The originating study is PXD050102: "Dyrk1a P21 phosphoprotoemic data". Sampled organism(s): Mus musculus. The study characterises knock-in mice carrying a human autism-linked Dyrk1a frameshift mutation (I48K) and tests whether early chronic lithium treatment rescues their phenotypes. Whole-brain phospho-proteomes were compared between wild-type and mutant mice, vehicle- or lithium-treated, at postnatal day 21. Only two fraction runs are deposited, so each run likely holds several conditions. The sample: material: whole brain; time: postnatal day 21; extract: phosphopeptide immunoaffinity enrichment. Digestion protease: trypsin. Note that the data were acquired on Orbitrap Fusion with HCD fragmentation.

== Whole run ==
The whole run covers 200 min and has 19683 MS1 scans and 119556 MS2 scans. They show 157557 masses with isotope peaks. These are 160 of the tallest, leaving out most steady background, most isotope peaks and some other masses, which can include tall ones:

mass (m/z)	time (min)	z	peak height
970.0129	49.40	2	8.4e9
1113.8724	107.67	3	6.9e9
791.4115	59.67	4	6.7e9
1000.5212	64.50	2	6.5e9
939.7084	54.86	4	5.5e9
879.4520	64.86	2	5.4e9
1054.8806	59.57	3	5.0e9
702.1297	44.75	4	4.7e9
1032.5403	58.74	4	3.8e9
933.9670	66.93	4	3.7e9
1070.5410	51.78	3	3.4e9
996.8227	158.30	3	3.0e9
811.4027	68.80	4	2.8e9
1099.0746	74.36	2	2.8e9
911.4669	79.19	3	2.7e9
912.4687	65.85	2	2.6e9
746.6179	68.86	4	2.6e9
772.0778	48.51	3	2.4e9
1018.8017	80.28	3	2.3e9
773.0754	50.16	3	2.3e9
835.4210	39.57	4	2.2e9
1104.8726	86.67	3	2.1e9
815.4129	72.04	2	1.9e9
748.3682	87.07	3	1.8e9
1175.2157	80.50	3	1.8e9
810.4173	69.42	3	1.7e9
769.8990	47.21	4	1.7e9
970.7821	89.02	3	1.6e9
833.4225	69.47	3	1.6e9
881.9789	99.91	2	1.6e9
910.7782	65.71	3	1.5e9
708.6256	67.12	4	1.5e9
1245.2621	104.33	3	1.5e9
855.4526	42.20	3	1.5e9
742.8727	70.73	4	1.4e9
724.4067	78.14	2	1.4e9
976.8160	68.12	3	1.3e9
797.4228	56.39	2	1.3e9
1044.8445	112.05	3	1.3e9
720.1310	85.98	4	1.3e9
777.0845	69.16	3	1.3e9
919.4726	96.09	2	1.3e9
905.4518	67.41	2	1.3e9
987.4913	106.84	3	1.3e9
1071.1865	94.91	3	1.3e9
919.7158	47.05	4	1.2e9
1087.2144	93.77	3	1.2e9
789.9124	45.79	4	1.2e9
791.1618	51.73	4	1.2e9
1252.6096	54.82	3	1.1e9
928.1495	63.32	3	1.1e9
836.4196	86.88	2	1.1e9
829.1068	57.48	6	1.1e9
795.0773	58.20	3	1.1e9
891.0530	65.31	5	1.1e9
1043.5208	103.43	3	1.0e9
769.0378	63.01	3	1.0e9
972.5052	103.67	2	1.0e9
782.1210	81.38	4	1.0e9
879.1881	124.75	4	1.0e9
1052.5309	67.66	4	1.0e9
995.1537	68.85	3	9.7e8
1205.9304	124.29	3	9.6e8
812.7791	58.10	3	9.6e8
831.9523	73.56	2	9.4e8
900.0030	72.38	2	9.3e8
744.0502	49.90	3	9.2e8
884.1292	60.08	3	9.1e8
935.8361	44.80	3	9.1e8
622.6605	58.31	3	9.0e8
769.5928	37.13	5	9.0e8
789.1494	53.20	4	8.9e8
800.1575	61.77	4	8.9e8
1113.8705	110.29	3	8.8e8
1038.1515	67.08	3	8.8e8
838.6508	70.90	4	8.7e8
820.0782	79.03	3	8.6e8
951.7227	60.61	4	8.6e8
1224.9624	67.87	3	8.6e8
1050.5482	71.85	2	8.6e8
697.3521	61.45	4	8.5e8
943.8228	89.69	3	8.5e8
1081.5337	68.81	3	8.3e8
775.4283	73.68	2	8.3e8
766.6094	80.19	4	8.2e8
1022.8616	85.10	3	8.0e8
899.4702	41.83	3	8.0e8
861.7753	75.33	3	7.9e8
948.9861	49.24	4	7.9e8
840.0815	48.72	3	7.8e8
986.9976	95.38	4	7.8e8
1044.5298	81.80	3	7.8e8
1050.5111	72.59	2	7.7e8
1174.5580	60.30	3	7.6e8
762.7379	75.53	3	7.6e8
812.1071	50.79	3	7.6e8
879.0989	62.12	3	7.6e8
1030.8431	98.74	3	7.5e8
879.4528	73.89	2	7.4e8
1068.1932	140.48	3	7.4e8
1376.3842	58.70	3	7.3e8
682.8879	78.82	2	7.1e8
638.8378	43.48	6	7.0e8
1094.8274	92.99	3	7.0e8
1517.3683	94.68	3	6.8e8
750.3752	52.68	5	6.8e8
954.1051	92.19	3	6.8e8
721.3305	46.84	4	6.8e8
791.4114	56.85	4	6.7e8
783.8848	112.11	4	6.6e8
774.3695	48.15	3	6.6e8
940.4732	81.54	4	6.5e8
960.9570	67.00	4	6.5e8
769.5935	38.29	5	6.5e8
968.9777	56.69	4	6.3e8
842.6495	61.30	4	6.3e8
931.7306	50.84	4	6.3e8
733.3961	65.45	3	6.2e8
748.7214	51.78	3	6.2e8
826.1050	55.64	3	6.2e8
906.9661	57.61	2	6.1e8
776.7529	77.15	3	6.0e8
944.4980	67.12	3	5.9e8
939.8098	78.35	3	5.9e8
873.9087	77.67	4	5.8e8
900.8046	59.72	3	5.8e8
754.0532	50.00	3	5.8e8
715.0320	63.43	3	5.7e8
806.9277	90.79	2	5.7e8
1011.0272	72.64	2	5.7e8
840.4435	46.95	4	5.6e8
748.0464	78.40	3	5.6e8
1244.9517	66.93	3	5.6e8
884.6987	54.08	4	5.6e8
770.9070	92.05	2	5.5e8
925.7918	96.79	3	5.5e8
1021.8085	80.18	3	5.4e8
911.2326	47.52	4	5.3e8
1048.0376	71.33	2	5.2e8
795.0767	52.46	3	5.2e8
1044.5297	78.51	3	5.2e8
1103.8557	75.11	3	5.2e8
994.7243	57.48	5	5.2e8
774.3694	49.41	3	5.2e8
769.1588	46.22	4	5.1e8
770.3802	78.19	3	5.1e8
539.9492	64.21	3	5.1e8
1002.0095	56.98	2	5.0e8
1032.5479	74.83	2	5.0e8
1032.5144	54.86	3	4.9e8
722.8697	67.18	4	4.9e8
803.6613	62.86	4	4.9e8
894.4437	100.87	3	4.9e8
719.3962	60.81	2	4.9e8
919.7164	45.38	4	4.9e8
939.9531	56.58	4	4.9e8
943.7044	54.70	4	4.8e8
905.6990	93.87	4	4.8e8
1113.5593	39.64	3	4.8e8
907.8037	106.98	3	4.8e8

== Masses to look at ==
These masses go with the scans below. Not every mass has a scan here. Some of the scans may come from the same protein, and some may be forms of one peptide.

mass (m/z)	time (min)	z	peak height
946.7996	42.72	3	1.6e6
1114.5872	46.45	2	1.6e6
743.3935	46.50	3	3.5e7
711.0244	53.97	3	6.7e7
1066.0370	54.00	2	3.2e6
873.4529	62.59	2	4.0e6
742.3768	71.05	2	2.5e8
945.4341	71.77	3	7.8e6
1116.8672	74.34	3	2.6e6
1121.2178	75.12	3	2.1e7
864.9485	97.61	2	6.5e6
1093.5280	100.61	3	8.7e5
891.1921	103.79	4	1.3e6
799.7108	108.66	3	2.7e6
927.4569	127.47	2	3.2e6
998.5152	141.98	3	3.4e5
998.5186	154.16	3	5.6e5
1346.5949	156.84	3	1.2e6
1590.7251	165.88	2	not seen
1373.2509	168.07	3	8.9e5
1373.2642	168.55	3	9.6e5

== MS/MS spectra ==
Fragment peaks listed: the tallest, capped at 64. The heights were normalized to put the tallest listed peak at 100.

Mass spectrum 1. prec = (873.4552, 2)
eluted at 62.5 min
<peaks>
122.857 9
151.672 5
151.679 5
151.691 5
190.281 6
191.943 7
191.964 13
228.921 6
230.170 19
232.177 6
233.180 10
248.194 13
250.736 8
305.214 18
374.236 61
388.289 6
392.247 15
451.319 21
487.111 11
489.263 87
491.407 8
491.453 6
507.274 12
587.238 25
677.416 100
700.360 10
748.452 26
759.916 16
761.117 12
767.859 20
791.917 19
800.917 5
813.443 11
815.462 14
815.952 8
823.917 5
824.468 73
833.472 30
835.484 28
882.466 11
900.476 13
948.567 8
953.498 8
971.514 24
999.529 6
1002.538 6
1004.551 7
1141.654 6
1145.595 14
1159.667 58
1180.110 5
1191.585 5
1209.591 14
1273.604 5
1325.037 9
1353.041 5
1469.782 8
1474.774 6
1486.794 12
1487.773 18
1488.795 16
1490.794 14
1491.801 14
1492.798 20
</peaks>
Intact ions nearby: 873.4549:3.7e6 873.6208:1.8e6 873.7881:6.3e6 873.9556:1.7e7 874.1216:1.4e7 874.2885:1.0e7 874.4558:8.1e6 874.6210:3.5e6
Interpretation: (+304.21)-S(+79.97)DPNLSAPEK(+304.21)
Confidence in the match: confident, 99%
Ion assignments: cleaved tag = 305.214, y1+ = 451.319, b2-H3PO4+ = 489.263, b2+ = 587.238, y3+ = 677.416, b4-H3PO4+ = 700.360, y4+ = 748.452, b5-H3PO4+ = 813.443, parent-H3PO4++ = 824.468, y5+ = 835.484, b6-H3PO4+ = 900.476, y6+ = 948.567, b7-H3PO4+ = 971.514, y8-H2O+ = 1141.654, y8+ = 1159.667

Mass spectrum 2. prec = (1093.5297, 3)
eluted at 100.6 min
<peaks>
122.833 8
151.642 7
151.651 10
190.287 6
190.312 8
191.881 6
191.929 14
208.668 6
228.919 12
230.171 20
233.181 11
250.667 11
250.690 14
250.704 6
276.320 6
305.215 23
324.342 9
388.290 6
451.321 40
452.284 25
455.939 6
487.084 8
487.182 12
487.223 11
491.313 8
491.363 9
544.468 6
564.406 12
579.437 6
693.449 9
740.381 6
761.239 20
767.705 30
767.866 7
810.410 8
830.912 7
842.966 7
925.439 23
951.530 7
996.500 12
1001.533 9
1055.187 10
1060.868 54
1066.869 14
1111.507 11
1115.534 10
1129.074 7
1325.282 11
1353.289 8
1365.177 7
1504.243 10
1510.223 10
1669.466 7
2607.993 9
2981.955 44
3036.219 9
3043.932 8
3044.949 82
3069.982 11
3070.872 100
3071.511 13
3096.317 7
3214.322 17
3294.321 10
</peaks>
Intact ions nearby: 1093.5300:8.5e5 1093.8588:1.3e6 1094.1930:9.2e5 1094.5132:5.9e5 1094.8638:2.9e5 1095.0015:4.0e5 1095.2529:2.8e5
Interpretation: (+304.21)-FGWDDADS(+79.97)SQTGEK(+304.21)DEEEIK(+304.21)
Confidence in the match: tentative, 45%
Next best: (+304.21)-FGWDDADSS(+79.97)QTGEK(+304.21)DEEEIK(+304.21) - doubtful, 35%; (+304.21)-FGWDDADSSQT(+79.97)GEK(+304.21)DEEEIK(+304.21) - doubtful, 10%
The fragments leave the site open.
Ion assignments (best match): cleaved tag = 305.215, y1+ = 451.321, b1+ = 452.284, y2+ = 564.406, y3+ = 693.449, b4+ = 810.410, y9++ = 842.966, b5+ = 925.439, y5+ = 951.530, parent-H3PO4+++ = 1060.868, b7+ = 1111.507, b15-H3PO4++ = 1115.534

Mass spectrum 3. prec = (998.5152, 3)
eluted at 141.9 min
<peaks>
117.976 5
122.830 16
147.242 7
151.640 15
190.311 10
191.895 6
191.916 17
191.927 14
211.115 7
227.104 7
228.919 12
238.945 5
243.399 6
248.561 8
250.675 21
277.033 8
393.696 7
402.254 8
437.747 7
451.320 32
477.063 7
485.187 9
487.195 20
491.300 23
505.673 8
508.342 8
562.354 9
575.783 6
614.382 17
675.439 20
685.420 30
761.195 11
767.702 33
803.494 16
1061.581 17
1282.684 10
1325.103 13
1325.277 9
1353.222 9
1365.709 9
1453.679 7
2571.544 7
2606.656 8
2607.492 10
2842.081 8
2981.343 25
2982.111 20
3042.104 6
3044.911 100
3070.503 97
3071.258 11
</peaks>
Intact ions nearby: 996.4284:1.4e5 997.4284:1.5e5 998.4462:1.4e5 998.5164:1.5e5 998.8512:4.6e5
Interpretation: (+304.21)-VASLQEELQDIT(+79.97)PEEEIAYK(+304.21)
Confidence in the match: fairly confident, 90%
Ion assignments: y1+ = 451.320, b3+ = 562.354, y2+ = 614.382, b4+ = 675.439, y3+ = 685.420, b5+ = 803.494, b7+ = 1061.581, y8+ = 1282.684

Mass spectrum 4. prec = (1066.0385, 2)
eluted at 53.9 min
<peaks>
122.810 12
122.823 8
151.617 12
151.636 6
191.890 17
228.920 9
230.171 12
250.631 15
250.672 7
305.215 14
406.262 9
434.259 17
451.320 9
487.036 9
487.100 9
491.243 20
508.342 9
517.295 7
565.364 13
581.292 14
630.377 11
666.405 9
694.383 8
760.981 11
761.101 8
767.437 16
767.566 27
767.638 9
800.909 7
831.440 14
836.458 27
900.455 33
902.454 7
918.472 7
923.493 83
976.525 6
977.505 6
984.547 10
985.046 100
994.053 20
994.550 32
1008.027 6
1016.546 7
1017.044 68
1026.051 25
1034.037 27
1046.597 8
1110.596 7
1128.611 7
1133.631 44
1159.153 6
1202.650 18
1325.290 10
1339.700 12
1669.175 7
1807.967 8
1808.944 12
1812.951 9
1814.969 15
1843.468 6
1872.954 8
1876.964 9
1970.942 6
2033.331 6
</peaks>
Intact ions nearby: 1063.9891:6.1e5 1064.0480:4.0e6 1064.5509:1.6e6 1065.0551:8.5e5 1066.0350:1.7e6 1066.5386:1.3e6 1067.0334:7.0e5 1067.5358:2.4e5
Interpretation: (+304.21)-EM(+15.99)LHS(+79.97)PLPC(+57.02)TGGK(+304.21)
Confidence in the match: confident, 99%
Ion assignments: cleaved tag = 305.215, a1+ = 406.262, b1+ = 434.259, y1+ = 451.320, y2+ = 508.342, b2-CH4SO+ = 517.295, y3+ = 565.364, b2+ = 581.292, b3-CH4SO+ = 630.377, y4+ = 666.405, b3+ = 694.383, b4-CH4SO+ = 767.437, b4+ = 831.440, b5-H3PO4+ = 900.455, y6+ = 923.493, parent-H3PO4++ = 1017.044, parent-CH4SO++ = 1034.037, b7-H3PO4+ = 1110.596, y8+ = 1133.631, y9-H3PO4+ = 1202.650, y10-H3PO4+ = 1339.700

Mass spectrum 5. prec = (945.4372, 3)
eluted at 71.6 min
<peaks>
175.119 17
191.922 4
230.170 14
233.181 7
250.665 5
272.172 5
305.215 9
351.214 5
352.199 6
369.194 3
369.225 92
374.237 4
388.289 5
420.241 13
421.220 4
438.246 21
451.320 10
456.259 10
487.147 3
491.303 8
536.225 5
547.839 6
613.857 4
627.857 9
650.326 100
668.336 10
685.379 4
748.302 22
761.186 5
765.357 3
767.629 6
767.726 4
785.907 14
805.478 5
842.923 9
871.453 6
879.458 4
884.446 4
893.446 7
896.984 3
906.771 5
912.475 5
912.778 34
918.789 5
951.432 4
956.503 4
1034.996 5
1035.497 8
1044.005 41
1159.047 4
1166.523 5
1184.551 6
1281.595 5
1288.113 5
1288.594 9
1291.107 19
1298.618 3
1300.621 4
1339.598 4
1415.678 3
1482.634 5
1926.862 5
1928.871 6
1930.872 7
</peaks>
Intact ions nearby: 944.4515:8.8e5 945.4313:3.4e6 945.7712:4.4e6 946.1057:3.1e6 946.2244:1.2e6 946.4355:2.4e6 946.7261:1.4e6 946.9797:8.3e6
Interpretation: (+304.21)-DK(+304.21)ELC(+57.02)GGSDNTWDPDS(+79.97)PPR
Confidence in the match: confident, 99%
Ion assignments: y1+ = 175.119, y2+ = 272.172, cleaved tag = 305.215, y3-H2O+ = 351.214, y3-NH3+ = 352.199, y3+ = 369.225, b1+ = 420.241, y4-H3PO4+ = 438.246, y4+ = 536.225, b4++ = 547.839, b5++ = 627.857, y6-H3PO4+ = 650.326, y6+ = 748.302, y7-H3PO4+ = 765.357, b9++ = 785.907, b10++ = 842.923, b11-H2O++ = 884.446, b11++ = 893.446, parent-H3PO4+++ = 912.778, y8-H3PO4+ = 951.432, b13-H2O++ = 1034.996, b13-NH3++ = 1035.497, b13++ = 1044.005, y18-H3PO4++ = 1159.047, y10-H3PO4+ = 1166.523, b16-H3PO4++ = 1184.551, y14-H3PO4+ = 1482.634

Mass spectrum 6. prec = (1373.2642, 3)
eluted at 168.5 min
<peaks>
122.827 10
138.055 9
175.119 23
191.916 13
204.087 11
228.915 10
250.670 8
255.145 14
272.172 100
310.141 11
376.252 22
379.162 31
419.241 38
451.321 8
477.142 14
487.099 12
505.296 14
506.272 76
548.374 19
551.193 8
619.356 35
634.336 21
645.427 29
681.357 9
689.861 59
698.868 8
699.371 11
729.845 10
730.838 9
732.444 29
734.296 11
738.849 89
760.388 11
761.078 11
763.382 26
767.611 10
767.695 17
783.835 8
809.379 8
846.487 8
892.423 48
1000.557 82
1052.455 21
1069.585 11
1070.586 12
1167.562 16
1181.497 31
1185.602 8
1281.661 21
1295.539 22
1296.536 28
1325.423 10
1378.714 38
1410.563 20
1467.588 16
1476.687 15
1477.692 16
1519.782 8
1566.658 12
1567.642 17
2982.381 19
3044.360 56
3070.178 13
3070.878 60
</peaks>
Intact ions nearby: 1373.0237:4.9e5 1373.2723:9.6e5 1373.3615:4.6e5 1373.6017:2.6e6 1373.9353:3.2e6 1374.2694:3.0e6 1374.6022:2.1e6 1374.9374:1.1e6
Interpretation: (+304.21)-AEEEEC(+57.02)ENDGVGGS(+79.97)LLC(+57.02)SYGTPPDS(+79.97)PGNLLSFPR
Confidence in the match: doubtful, 35%
Next best: (+304.21)-AEEEEC(+57.02)ENDGVGGSLLC(+57.02)S(+79.97)YGTPPDS(+79.97)PGNLLSFPR - doubtful, 30%; (+304.21)-AEEEEC(+57.02)ENDGVGGSLLC(+57.02)SYGT(+79.97)PPDS(+79.97)PGNLLSFPR - doubtful, 25%
The fragments leave the site open.
Ion assignments (best match): y1+ = 175.119, y2-NH3+ = 255.145, y2+ = 272.172, internal PPD = 310.141, b1+ = 376.252, y3+ = 419.241, internal PPDS(+79.97) = 477.142, b2+ = 505.296, y4+ = 506.272, y5+ = 619.356, b3+ = 634.336, y13-H3PO4++ = 689.861, y13-H2O++ = 729.845, y6+ = 732.444, y13++ = 738.849, b4+ = 763.382, y7+ = 846.487, b5+ = 892.423, y9+ = 1000.557, b6+ = 1052.455, y10-H3PO4+ = 1069.585, y10-H3PO4+ isotope = 1070.586, y10+ = 1167.562, b7+ = 1181.497, y12-H3PO4+ = 1281.661, b8+ = 1295.539, b8+ isotope = 1296.536, y13-H3PO4+ = 1378.714, b9+ = 1410.563, b10+ = 1467.588, y13+ = 1476.687, y13+ isotope = 1477.692, b11+ = 1566.658

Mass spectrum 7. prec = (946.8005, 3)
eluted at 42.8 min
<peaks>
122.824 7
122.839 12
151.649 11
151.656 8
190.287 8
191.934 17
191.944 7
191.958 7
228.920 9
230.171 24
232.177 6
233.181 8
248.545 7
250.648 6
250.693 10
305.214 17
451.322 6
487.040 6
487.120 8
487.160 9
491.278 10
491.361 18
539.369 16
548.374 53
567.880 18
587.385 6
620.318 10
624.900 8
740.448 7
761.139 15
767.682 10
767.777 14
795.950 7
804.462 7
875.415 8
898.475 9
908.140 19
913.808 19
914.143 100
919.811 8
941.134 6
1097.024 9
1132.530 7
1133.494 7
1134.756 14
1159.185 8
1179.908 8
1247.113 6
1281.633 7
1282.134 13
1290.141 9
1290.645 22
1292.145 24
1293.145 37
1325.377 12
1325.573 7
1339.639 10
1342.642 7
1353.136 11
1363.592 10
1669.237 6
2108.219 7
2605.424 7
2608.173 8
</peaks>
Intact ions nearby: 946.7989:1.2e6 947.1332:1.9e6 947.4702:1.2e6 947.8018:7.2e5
Interpretation: (+304.21)-GEEGS(+79.97)EEEETENGPK(+304.21)PK(+304.21)
Confidence in the match: confident, 98%
Ion assignments: cleaved tag = 305.214, y1+ = 451.322, b2+ = 491.278, y4++ = 539.369, y2+ = 548.374, y5++ = 567.880, internal GPK(+304.21) = 587.385, b3+ = 620.318, y6++ = 624.900, y9-NH3++ = 795.950, y9++ = 804.462, b6-H3PO4+ = 875.415, parent-H3PO4+++ = 914.143, parent-NH3+++ = 941.134, b15-H3PO4++ = 1097.024, b8-H3PO4+ = 1133.494, y5+ = 1134.756, b10-H3PO4+ = 1363.592

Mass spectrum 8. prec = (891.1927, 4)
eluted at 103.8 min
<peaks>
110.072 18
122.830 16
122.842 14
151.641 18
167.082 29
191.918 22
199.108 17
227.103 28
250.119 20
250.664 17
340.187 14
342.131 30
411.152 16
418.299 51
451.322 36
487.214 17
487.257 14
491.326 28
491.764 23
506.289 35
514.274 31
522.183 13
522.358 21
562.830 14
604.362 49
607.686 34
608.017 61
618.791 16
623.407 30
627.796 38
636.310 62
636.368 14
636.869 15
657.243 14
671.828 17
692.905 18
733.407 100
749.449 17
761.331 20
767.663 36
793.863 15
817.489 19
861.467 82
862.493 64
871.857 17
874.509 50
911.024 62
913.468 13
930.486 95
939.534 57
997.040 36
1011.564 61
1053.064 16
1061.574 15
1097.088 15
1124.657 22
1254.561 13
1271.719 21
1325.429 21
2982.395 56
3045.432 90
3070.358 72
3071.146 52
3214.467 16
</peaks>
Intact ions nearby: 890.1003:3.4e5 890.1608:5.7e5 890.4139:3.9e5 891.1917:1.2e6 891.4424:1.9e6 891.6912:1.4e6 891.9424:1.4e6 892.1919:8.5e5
Interpretation: (+304.21)-IGEEQS(+79.97)PEDAEDGPPELLFIHGGHTAK(+304.21)
Confidence in the match: confident, 99%
Ion assignments: imm(H) = 110.072, internal PE-CO = 199.108, internal PE = 227.103, internal PEL = 340.187, internal PED = 342.131, b1+ = 418.299, y1+ = 451.322, y7++ = 506.289, y2+ = 522.358, y8++ = 562.830, b3+ = 604.362, y14+++ = 607.686, y14+++ isotope = 608.017, y3+ = 623.407, y9++ = 636.368, y9++ isotope = 636.869, internal PEDAED = 657.243, y10++ = 692.905, b4+ = 733.407, y11++ = 749.449, y5+ = 817.489, b5+ = 861.467, y13++ = 862.493, y6+ = 874.509, y14++ = 911.024, b6-H3PO4+ = 930.486, y15++ = 939.534, y16++ = 997.040, y7+ = 1011.564, y17-NH3++ = 1053.064, y17++ = 1061.574, y18++ = 1097.088, y8+ = 1124.657, b8+ = 1254.561, y9+ = 1271.719

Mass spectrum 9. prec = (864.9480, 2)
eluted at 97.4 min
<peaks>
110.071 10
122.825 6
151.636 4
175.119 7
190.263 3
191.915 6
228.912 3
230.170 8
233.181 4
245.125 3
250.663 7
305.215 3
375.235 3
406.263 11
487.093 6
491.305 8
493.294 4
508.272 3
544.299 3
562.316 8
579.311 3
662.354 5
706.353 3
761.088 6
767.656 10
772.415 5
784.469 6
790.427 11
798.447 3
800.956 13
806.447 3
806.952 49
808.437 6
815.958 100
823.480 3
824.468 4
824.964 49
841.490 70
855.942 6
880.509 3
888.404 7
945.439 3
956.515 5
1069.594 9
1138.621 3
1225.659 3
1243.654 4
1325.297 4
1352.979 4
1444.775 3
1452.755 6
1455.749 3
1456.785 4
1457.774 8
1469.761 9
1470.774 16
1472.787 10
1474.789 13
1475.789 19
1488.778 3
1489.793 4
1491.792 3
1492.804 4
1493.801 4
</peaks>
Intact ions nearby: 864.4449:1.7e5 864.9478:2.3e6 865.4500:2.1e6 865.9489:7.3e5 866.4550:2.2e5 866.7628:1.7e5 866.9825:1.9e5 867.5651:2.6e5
Interpretation: (+304.21)-TSS(+79.97)LDGPAAAVLSR
Confidence in the match: confident, 98%
Ion assignments: y1+ = 175.119, y2-NH3+ = 245.125, cleaved tag = 305.215, y3+ = 375.235, b1+ = 406.263, b2+ = 493.294, b3-H3PO4+ = 562.316, y8+ = 784.469, b5-H3PO4+ = 790.427, parent-H3PO4++ = 815.958, y9-H2O+ = 823.480, y9-NH3+ = 824.468, y9+ = 841.490, parent-H2O++ = 855.942, b5+ = 888.404, y10+ = 956.515, y11+ = 1069.594, y12-H3PO4+ = 1138.621, y13-H3PO4+ = 1225.659, b13-H3PO4+ = 1456.785

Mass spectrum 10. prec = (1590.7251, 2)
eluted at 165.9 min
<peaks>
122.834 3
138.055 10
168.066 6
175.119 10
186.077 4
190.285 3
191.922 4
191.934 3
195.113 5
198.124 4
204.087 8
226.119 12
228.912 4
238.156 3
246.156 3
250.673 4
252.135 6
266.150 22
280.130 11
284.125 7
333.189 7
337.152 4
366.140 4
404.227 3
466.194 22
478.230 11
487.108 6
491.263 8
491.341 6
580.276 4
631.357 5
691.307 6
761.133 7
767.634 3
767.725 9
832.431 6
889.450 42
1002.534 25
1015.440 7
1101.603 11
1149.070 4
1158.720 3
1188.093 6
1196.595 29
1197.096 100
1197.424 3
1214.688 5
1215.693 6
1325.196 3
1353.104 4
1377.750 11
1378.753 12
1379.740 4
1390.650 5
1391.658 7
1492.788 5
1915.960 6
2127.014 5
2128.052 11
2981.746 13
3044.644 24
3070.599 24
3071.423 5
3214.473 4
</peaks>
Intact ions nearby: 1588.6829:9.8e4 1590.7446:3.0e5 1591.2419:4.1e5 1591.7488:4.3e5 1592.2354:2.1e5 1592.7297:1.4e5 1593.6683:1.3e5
Interpretation: (+42.01)-AS(+79.97)PGEPQPPAPDTSSFDYLVIGGGSGGLASAR
Confidence in the match: confident, 99%
Ion assignments: y1+ = 175.119, y2+ = 246.156, internal PPA = 266.150, b3-H3PO4+ = 280.130, internal PGE = 284.125, y3+ = 333.189, b4-H3PO4+ = 337.152, y4+ = 404.227, b5-H3PO4+ = 466.194, internal PPAPD = 478.230, internal PQPPA = 491.263, y7+ = 631.357, b7-H3PO4+ = 691.307, y10+ = 832.431, y11+ = 889.450, y12+ = 1002.534, y13+ = 1101.603, y25-NH3++ = 1188.093, y25++ = 1196.595, y14+ = 1214.688, y14+ isotope = 1215.693, y15+ = 1377.750, y15+ isotope = 1378.753, y16+ = 1492.788, y22+ = 2127.014

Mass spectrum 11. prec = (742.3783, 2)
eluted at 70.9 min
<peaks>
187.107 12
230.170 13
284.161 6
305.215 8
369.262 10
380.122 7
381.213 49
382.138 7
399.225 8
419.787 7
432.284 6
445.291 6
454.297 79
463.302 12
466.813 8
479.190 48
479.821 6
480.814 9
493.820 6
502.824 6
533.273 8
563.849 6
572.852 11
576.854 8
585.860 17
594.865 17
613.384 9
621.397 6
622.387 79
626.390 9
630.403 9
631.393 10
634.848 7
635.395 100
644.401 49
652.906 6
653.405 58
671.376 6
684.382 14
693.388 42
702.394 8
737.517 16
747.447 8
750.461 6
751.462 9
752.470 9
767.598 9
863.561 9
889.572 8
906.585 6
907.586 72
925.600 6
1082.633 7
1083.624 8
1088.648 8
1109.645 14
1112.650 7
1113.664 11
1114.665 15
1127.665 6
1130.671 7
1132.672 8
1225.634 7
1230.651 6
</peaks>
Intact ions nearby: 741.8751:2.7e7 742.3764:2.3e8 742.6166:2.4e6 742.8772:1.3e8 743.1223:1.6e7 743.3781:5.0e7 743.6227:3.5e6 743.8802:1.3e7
Interpretation: (+304.21)-K(+304.21)TS(+79.97)PPS(+79.97)V
Confidence in the match: confident, 98%
Ion assignments: y2-H3PO4+ = 187.107, y3-H3PO4+ = 284.161, cleaved tag = 305.215, y4-H3PO4+ = 381.213, y3+ = 382.138, y4+ = 479.190, b4-H3PO4++ = 502.824, b6-H3PO4++ = 634.848, parent-H3PO4++ = 693.388, b1+ = 737.517, b3-H3PO4+ = 907.586

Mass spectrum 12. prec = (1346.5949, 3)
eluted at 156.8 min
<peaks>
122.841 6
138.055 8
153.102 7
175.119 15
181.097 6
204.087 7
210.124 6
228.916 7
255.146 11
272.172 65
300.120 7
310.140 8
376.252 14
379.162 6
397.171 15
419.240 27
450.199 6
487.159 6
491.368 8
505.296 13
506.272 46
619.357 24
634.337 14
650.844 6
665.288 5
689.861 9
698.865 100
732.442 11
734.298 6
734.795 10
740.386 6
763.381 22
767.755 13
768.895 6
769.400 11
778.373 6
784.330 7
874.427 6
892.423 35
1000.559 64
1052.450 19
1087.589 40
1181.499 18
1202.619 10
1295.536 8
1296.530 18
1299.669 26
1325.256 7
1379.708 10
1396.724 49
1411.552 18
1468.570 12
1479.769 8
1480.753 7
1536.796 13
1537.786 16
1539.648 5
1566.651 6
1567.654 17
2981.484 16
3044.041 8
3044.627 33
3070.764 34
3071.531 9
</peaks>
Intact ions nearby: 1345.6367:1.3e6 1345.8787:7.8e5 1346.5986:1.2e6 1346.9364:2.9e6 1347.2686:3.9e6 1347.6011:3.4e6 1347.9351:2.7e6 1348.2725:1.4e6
Interpretation: (+304.21)-AEEEEC(+57.02)ENDGVGGSLLC(+57.02)SYGT(+79.97)PPDSPGNLLSFPR
Confidence in the match: fairly confident, 95%
Ion assignments: y1+ = 175.119, y3++ = 210.124, y2-NH3+ = 255.146, y2+ = 272.172, internal PDS = 300.120, internal PPD = 310.140, b1+ = 376.252, internal PPDS = 397.171, y3+ = 419.240, b2+ = 505.296, y4+ = 506.272, y5+ = 619.357, b3+ = 634.337, y13-H2O++ = 689.861, y13++ = 698.865, y6+ = 732.442, y14-H3PO4++ = 740.386, b4+ = 763.381, y15-H3PO4++ = 768.895, y15-H3PO4++ isotope = 769.400, b5+ = 892.423, y9+ = 1000.559, b6+ = 1052.450, y10+ = 1087.589, b7+ = 1181.499, y11+ = 1202.619, b8+ = 1295.536, y12+ = 1299.669, y13-NH3+ = 1379.708, y13+ = 1396.724, y14-H3PO4+ = 1479.769, b11+ = 1566.651

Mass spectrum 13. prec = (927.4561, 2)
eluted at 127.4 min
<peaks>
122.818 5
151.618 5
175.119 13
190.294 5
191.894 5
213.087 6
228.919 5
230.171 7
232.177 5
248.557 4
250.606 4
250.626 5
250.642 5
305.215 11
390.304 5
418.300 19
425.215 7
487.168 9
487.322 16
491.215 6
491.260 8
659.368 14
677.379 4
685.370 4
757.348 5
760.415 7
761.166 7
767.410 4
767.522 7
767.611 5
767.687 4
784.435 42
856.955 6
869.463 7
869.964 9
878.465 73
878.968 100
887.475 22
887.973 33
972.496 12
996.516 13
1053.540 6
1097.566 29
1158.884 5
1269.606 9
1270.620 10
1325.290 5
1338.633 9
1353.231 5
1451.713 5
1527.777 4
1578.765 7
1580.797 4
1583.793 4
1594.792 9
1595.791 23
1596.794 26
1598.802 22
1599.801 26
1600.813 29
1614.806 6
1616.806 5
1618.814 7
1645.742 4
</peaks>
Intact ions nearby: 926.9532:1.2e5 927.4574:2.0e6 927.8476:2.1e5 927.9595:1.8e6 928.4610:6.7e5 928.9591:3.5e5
Interpretation: (+304.21)-LS(+79.97)GDTPDVFISYR
Confidence in the match: confident, 99%
Ion assignments: y1+ = 175.119, cleaved tag = 305.215, a1+ = 390.304, b1+ = 418.300, y3+ = 425.215, b2-H3PO4+ = 487.322, b4-H3PO4+ = 659.368, y5+ = 685.370, b4+ = 757.348, b5-H3PO4+ = 760.415, y6-NH3+ = 767.410, y6+ = 784.435, parent-H3PO4++ = 878.465, parent-H3PO4++ isotope = 878.968, b7-H3PO4+ = 972.496, y8+ = 996.516, y9+ = 1097.566, y11+ = 1269.606, y12-H3PO4+ = 1338.633

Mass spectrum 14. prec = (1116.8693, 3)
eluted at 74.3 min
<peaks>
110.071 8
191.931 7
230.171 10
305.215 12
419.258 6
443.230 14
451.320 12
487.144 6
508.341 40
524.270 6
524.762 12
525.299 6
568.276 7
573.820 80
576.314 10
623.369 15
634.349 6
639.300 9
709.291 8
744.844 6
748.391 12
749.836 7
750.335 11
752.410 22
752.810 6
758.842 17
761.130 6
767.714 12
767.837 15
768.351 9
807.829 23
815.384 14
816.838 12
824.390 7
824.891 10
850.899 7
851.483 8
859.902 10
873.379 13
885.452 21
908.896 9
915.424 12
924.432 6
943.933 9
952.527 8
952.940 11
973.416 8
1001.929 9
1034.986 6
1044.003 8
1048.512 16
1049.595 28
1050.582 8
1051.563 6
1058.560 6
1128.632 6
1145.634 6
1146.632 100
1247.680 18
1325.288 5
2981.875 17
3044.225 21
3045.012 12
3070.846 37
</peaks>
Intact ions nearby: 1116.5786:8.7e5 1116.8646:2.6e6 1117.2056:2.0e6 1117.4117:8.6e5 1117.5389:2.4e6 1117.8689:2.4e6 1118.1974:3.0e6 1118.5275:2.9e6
Interpretation: (+304.21)-NSGANHYSS(+79.97)DSQLAEGVTPPTVEDGK(+304.21)
Confidence in the match: leaning, 80%
Next best: (+304.21)-NSGANHYS(+79.97)SDSQLAEGVTPPTVEDGK(+304.21) - doubtful, 10%; (+304.21)-NSGANHYSSDS(+79.97)QLAEGVTPPTVEDGK(+304.21) - doubtful, 5%
The fragments leave the site open.
Ion assignments (best match): imm(H) = 110.071, cleaved tag = 305.215, b1+ = 419.258, b6++ = 443.230, y1+ = 451.320, y2+ = 508.341, internal PPTVE = 524.270, b7++ = 524.762, y7++ = 525.299, b8++ = 568.276, y8++ = 573.820, y3+ = 623.369, b4+ = 634.349, internal PPTVED = 639.300, b10++ = 709.291, b5+ = 748.391, y4+ = 752.410, b11++ = 752.810, b12-H2O++ = 807.829, b12++ = 816.838, b13-H3PO4++ = 824.390, b13-H3PO4++ isotope = 824.891, y5+ = 851.483, b14-H3PO4++ = 859.902, b13++ = 873.379, b6+ = 885.452, b14++ = 908.896, b15-H3PO4++ = 924.432, y6+ = 952.527, b16-H3PO4++ = 952.940, b15++ = 973.416, b16++ = 1001.929, b7+ = 1048.512, y8-H2O+ = 1128.632, y8+ = 1146.632, y9+ = 1247.680

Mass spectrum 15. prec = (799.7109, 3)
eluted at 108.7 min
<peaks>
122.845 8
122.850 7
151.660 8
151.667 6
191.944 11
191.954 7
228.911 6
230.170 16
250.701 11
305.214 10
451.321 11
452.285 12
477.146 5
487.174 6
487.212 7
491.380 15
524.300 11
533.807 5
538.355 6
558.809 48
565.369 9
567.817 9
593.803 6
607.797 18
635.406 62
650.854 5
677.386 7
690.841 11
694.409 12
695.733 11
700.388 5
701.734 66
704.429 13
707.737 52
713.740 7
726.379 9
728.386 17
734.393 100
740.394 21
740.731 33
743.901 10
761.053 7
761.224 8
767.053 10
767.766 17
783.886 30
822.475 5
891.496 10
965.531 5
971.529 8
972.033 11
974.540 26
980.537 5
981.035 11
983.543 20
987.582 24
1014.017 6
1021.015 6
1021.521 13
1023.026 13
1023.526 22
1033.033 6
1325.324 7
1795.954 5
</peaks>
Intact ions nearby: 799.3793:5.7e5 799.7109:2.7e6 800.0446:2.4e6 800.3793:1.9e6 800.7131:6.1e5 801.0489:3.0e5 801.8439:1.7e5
Interpretation: (+304.21)-FLEQS(+79.97)RS(+79.97)PSVS(+79.97)PSK(+304.21)
Confidence in the match: fairly confident, 95%
Ion assignments: cleaved tag = 305.214, y1+ = 451.321, b1+ = 452.285, b6-H3PO4++ = 524.300, y2+ = 538.355, b2+ = 565.369, b7-H3PO4++ = 607.797, y3+ = 635.406, b3+ = 694.409, y4-H3PO4+ = 704.429, parent-H3PO4+++ = 767.053, b4+ = 822.475, b5-H3PO4+ = 891.496, y7-H3PO4+ = 987.582

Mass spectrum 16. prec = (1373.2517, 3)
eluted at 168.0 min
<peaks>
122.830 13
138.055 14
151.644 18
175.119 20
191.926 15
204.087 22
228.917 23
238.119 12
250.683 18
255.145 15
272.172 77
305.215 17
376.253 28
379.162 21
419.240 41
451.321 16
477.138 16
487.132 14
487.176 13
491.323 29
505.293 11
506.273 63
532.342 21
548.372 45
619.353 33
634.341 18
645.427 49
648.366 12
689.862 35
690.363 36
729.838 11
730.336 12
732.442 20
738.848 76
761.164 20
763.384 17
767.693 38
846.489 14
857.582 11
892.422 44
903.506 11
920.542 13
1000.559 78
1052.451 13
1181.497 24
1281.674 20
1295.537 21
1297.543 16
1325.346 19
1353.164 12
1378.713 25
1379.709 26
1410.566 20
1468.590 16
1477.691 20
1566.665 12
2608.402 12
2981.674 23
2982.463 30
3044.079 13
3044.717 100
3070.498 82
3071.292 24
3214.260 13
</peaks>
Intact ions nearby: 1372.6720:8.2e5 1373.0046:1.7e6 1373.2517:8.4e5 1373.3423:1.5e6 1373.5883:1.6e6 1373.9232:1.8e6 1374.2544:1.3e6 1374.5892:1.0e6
Interpretation: (+304.21)-AEEEEC(+57.02)ENDGVGGS(+79.97)LLC(+57.02)SYGTPPDS(+79.97)PGNLLSFPR
Confidence in the match: doubtful, 35%
Next best: (+304.21)-AEEEEC(+57.02)ENDGVGGSLLC(+57.02)S(+79.97)YGTPPDS(+79.97)PGNLLSFPR - doubtful, 30%; (+304.21)-AEEEEC(+57.02)ENDGVGGSLLC(+57.02)SYGT(+79.97)PPDS(+79.97)PGNLLSFPR - doubtful, 20%; (+304.21)-AEEEEC(+57.02)ENDGVGGSLLC(+57.02)SY(+79.97)GTPPDS(+79.97)PGNLLSFPR - doubtful, 10%
The fragments leave the site open.
Ion assignments (best match): y1+ = 175.119, y2-NH3+ = 255.145, y2+ = 272.172, cleaved tag = 305.215, b1+ = 376.253, y3+ = 419.240, internal PPDS(+79.97) = 477.138, b2+ = 505.293, y4+ = 506.273, y5+ = 619.353, b3+ = 634.341, y13-H3PO4++ = 689.862, y13-H3PO4++ isotope = 690.363, y13-H2O++ = 729.838, y13-NH3++ = 730.336, y6+ = 732.442, y13++ = 738.848, b4+ = 763.384, y7+ = 846.489, b5+ = 892.422, y8+ = 903.506, y9+ = 1000.559, b6+ = 1052.451, b7+ = 1181.497, b8+ = 1295.537, y13-H3PO4+ = 1378.713, y13-H3PO4+ isotope = 1379.709, b9+ = 1410.566, b11+ = 1566.665

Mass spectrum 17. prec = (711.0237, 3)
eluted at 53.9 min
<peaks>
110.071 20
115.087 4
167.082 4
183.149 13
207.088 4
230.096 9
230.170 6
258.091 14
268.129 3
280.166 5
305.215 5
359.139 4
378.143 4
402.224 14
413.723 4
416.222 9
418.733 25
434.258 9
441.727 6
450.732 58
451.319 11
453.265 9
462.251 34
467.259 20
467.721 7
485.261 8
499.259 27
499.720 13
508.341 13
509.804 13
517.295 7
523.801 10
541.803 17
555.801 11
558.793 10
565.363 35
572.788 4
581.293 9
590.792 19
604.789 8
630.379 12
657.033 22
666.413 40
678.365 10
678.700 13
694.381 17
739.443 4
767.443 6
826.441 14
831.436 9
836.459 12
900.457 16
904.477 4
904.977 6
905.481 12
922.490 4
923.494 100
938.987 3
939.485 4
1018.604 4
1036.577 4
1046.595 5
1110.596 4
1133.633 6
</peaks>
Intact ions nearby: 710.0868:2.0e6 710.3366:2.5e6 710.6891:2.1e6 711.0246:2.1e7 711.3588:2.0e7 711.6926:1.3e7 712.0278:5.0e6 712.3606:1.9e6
Same neutral mass as scan 4, at another charge and at about the same time. Shared peaks include scan 4's b3+, b4+, y1+, y2+, y3+, y4+, y6+ and y8+.
Interpretation: (+304.21)-EM(+15.99)LHS(+79.97)PLPC(+57.02)TGGK(+304.21)
Confidence in the match: confident, 99%
Ion assignments: imm(H) = 110.071, internal PC(+57.02)-CO = 230.096, internal PC(+57.02) = 258.091, cleaved tag = 305.215, internal PC(+57.02)T = 359.139, internal S(+79.97)PL = 378.143, y5++ = 413.723, b4++ = 416.222, b1+ = 434.258, b5-H3PO4++ = 450.732, y1+ = 451.319, y6++ = 462.251, b6-H3PO4++ = 499.259, b5++ = 499.720, y2+ = 508.341, b2-CH4SO+ = 517.295, b7-H3PO4++ = 555.801, y3+ = 565.363, b2+ = 581.293, b7++ = 604.789, b3-CH4SO+ = 630.379, y4+ = 666.413, parent-H3PO4+++ = 678.365, parent-H3PO4+++ isotope = 678.700, b3+ = 694.381, b4-CH4SO+ = 767.443, y5+ = 826.441, b4+ = 831.436, b5-H3PO4+ = 900.457, y6-H2O+ = 905.481, y6+ = 923.494, y7+ = 1036.577, b7-H3PO4+ = 1110.596, y8+ = 1133.633

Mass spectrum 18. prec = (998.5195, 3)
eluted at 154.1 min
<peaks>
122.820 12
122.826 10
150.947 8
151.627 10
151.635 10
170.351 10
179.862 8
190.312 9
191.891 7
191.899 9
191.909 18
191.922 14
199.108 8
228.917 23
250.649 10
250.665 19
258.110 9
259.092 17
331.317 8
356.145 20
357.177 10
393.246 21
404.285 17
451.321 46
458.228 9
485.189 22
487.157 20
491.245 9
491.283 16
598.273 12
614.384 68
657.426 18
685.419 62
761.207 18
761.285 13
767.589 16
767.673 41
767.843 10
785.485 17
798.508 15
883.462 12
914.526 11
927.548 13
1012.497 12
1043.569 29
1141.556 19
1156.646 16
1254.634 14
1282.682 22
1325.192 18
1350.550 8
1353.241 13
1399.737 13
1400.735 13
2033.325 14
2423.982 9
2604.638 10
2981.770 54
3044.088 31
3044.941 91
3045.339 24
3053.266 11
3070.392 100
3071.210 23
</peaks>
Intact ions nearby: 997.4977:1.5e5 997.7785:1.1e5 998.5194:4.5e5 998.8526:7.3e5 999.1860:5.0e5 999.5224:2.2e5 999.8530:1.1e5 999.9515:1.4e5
Same precursor as scan 3, but 12 min later. A modification may sit on another residue here, which would move the fragments between the two sites. Shared peaks include that scan's y1+, y2+, y3+ and y8+.
Interpretation: (+304.21)-VAS(+79.97)LQEELQDITPEEEIAYK(+304.21)
Confidence in the match: confident, 99%
Ion assignments: internal PEE = 356.145, internal LQD = 357.177, b1+ = 404.285, y1+ = 451.321, internal QDIT = 458.228, internal PEEE = 485.189, internal PEEEI = 598.273, y2+ = 614.384, b4-H3PO4+ = 657.426, y3+ = 685.419, b5-H3PO4+ = 785.485, y4+ = 798.508, b5+ = 883.462, b6-H3PO4+ = 914.526, y5+ = 927.548, b6+ = 1012.497, b7-H3PO4+ = 1043.569, b7+ = 1141.556, b8-H3PO4+ = 1156.646, b8+ = 1254.634, y8+ = 1282.682, b10-H3PO4+ = 1399.737, b10-H3PO4+ isotope = 1400.735

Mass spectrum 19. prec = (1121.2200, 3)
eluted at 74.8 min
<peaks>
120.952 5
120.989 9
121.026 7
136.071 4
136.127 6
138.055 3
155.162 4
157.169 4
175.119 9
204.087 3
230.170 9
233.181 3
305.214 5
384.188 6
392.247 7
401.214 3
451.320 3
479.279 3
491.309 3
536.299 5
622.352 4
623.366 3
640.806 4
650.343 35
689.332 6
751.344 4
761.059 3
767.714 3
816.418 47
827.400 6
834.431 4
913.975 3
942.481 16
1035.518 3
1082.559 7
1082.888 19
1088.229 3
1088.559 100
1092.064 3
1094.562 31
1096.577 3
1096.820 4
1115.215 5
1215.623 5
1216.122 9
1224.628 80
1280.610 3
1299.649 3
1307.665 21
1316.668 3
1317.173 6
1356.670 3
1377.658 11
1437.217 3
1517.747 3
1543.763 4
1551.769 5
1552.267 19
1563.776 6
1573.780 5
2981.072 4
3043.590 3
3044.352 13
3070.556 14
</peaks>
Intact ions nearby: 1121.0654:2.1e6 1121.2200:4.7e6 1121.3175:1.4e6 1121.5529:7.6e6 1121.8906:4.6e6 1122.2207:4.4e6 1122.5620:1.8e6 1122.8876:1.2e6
Interpretation: (+304.21)-SSGNPS(+79.97)PPALGEGPRPVPPPC(+57.02)VPSGGGAPER
Confidence in the match: confident, 99%
Ion assignments: y1+ = 175.119, cleaved tag = 305.214, y3-NH3+ = 384.188, b1+ = 392.247, y3+ = 401.214, b2+ = 479.279, b3+ = 536.299, a4+ = 622.352, y13++ = 640.806, b4+ = 650.343, y14++ = 689.332, b6-H3PO4+ = 816.418, y9+ = 827.400, y18++ = 913.975, y19++ = 942.481, y21++ = 1035.518, parent-H3PO4+++ = 1088.559, y22++ = 1092.064, parent-H2O+++ = 1115.215, y25-H2O++ = 1215.623, y25-NH3++ = 1216.122, y25++ = 1224.628, y13+ = 1280.610, y14+ = 1377.658, y16+ = 1573.780

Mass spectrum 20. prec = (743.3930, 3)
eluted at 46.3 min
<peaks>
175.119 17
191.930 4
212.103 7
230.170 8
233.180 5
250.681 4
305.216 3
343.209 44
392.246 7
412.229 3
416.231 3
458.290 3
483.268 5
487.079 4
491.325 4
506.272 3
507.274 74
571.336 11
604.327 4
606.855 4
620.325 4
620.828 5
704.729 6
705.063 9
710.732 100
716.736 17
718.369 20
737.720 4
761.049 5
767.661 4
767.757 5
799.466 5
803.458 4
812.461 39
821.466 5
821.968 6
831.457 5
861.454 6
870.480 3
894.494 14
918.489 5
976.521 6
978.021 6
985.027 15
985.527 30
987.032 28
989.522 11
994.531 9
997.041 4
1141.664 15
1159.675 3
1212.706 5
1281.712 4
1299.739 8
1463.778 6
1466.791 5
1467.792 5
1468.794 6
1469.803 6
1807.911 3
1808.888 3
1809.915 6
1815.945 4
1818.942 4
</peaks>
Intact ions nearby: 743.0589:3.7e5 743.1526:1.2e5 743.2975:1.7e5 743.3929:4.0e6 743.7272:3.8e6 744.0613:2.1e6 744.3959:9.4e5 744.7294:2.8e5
Interpretation: (+304.21)-SDPNLSAPEK(+304.21)AS(+79.97)PAR
Confidence in the match: confident, 99%
Ion assignments: y1+ = 175.119, internal PN = 212.103, cleaved tag = 305.216, y3+ = 343.209, b1+ = 392.246, y4-H3PO4+ = 412.229, y6-H3PO4++ = 458.290, y5-H3PO4+ = 483.268, b2+ = 507.274, y8-H3PO4++ = 571.336, b3+ = 604.327, y9-H3PO4++ = 606.855, y8++ = 620.325, y8++ isotope = 620.828, parent-H3PO4+++ = 710.732, b4+ = 718.369, parent-NH3+++ = 737.720, a5+ = 803.458, y13-H3PO4++ = 812.461, b5+ = 831.457, y13++ = 861.454, b12-H3PO4++ = 894.494, b6+ = 918.489, b7+ = 989.522, y8-H3PO4+ = 1141.664, y9-H3PO4+ = 1212.706, y10-H3PO4+ = 1299.739

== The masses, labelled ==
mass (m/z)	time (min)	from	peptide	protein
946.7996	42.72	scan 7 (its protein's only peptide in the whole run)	(+304.21)-GEEGS(+79.97)EEEETENGPK(+304.21)PK(+304.21)	Ctr9 (rests on one peptide)
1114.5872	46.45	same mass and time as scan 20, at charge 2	(+304.21)-SDPNLSAPEK(+304.21)AS(+79.97)PAR	Dock4
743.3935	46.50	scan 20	(+304.21)-SDPNLSAPEK(+304.21)AS(+79.97)PAR	Dock4
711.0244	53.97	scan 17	(+304.21)-EM(+15.99)LHS(+79.97)PLPC(+57.02)TGGK(+304.21)	Sarm1
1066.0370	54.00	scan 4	(+304.21)-EM(+15.99)LHS(+79.97)PLPC(+57.02)TGGK(+304.21)	Sarm1
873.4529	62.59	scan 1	(+304.21)-S(+79.97)DPNLSAPEK(+304.21)	Dock4 (or a close relative)
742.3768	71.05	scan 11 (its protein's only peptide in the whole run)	(+304.21)-K(+304.21)TS(+79.97)PPS(+79.97)V	Npepps (rests on one peptide)
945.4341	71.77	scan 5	(+304.21)-DK(+304.21)ELC(+57.02)GGSDNTWDPDS(+79.97)PPR	Ankrd34b
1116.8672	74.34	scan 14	(+304.21)-NSGANHYSS(+79.97)DSQLAEGVTPPTVEDGK(+304.21) (site uncertain)	Ankrd34b
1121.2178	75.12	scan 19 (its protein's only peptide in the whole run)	(+304.21)-SSGNPS(+79.97)PPALGEGPRPVPPPC(+57.02)VPSGGGAPER	Ttc9 (rests on one peptide)
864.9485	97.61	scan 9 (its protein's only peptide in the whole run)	(+304.21)-TSS(+79.97)LDGPAAAVLSR	Arhgap22 (rests on one peptide)
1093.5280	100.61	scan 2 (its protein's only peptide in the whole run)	(+304.21)-FGWDDADS(+79.97)SQTGEK(+304.21)DEEEIK(+304.21) (site uncertain)	Tmem132c (rests on one peptide)
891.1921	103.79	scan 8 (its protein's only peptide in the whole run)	(+304.21)-IGEEQS(+79.97)PEDAEDGPPELLFIHGGHTAK(+304.21)	Rbbp4 (rests on one peptide)
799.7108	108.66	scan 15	(+304.21)-FLEQS(+79.97)RS(+79.97)PSVS(+79.97)PSK(+304.21)	Vps50
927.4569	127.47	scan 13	(+304.21)-LS(+79.97)GDTPDVFISYR	Sarm1
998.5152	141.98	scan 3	(+304.21)-VASLQEELQDIT(+79.97)PEEEIAYK(+304.21)	Ankrd34b
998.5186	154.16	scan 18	(+304.21)-VAS(+79.97)LQEELQDITPEEEIAYK(+304.21)	Ankrd34b
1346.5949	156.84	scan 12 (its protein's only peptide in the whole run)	(+304.21)-AEEEEC(+57.02)ENDGVGGSLLC(+57.02)SYGT(+79.97)PPDSPGNLLSFPR	Pip4k2b (rests on one peptide)
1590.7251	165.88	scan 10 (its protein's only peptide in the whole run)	(+42.01)-AS(+79.97)PGEPQPPAPDTSSFDYLVIGGGSGGLASAR	Gsr (rests on one peptide)
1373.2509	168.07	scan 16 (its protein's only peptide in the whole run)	(+304.21)-AEEEEC(+57.02)ENDGVGGS(+79.97)LLC(+57.02)SYGTPPDS(+79.97)PGNLLSFPR (site uncertain)	Pip4k2b (rests on one peptide)
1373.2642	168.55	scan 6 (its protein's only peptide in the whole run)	(+304.21)-AEEEEC(+57.02)ENDGVGGS(+79.97)LLC(+57.02)SYGTPPDS(+79.97)PGNLLSFPR (site uncertain)	Pip4k2b (rests on one peptide)

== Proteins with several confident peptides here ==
- Scans 1 and 20: 2 peptides of Isoform 2 of Dedicator of cytokinesis protein 4 (Dock4, P59764-2). These scans cover residues 1759-1773 of its 1936 residues. 1 of the peptides could also come from a close relative.
- Scans 3, 5, 14 and 18: 3 peptides of Ankyrin repeat domain-containing protein 34B (Ankrd34b, Q3UUF8). These scans cover residues 210-228, 258-277 and 359-384 of its 508 residues.
- Scans 4, 13 and 17: 2 peptides of NAD(+) hydrolase SARM1 (Sarm1, Q6PDS3). These scans cover residues 544-569 of its 724 residues.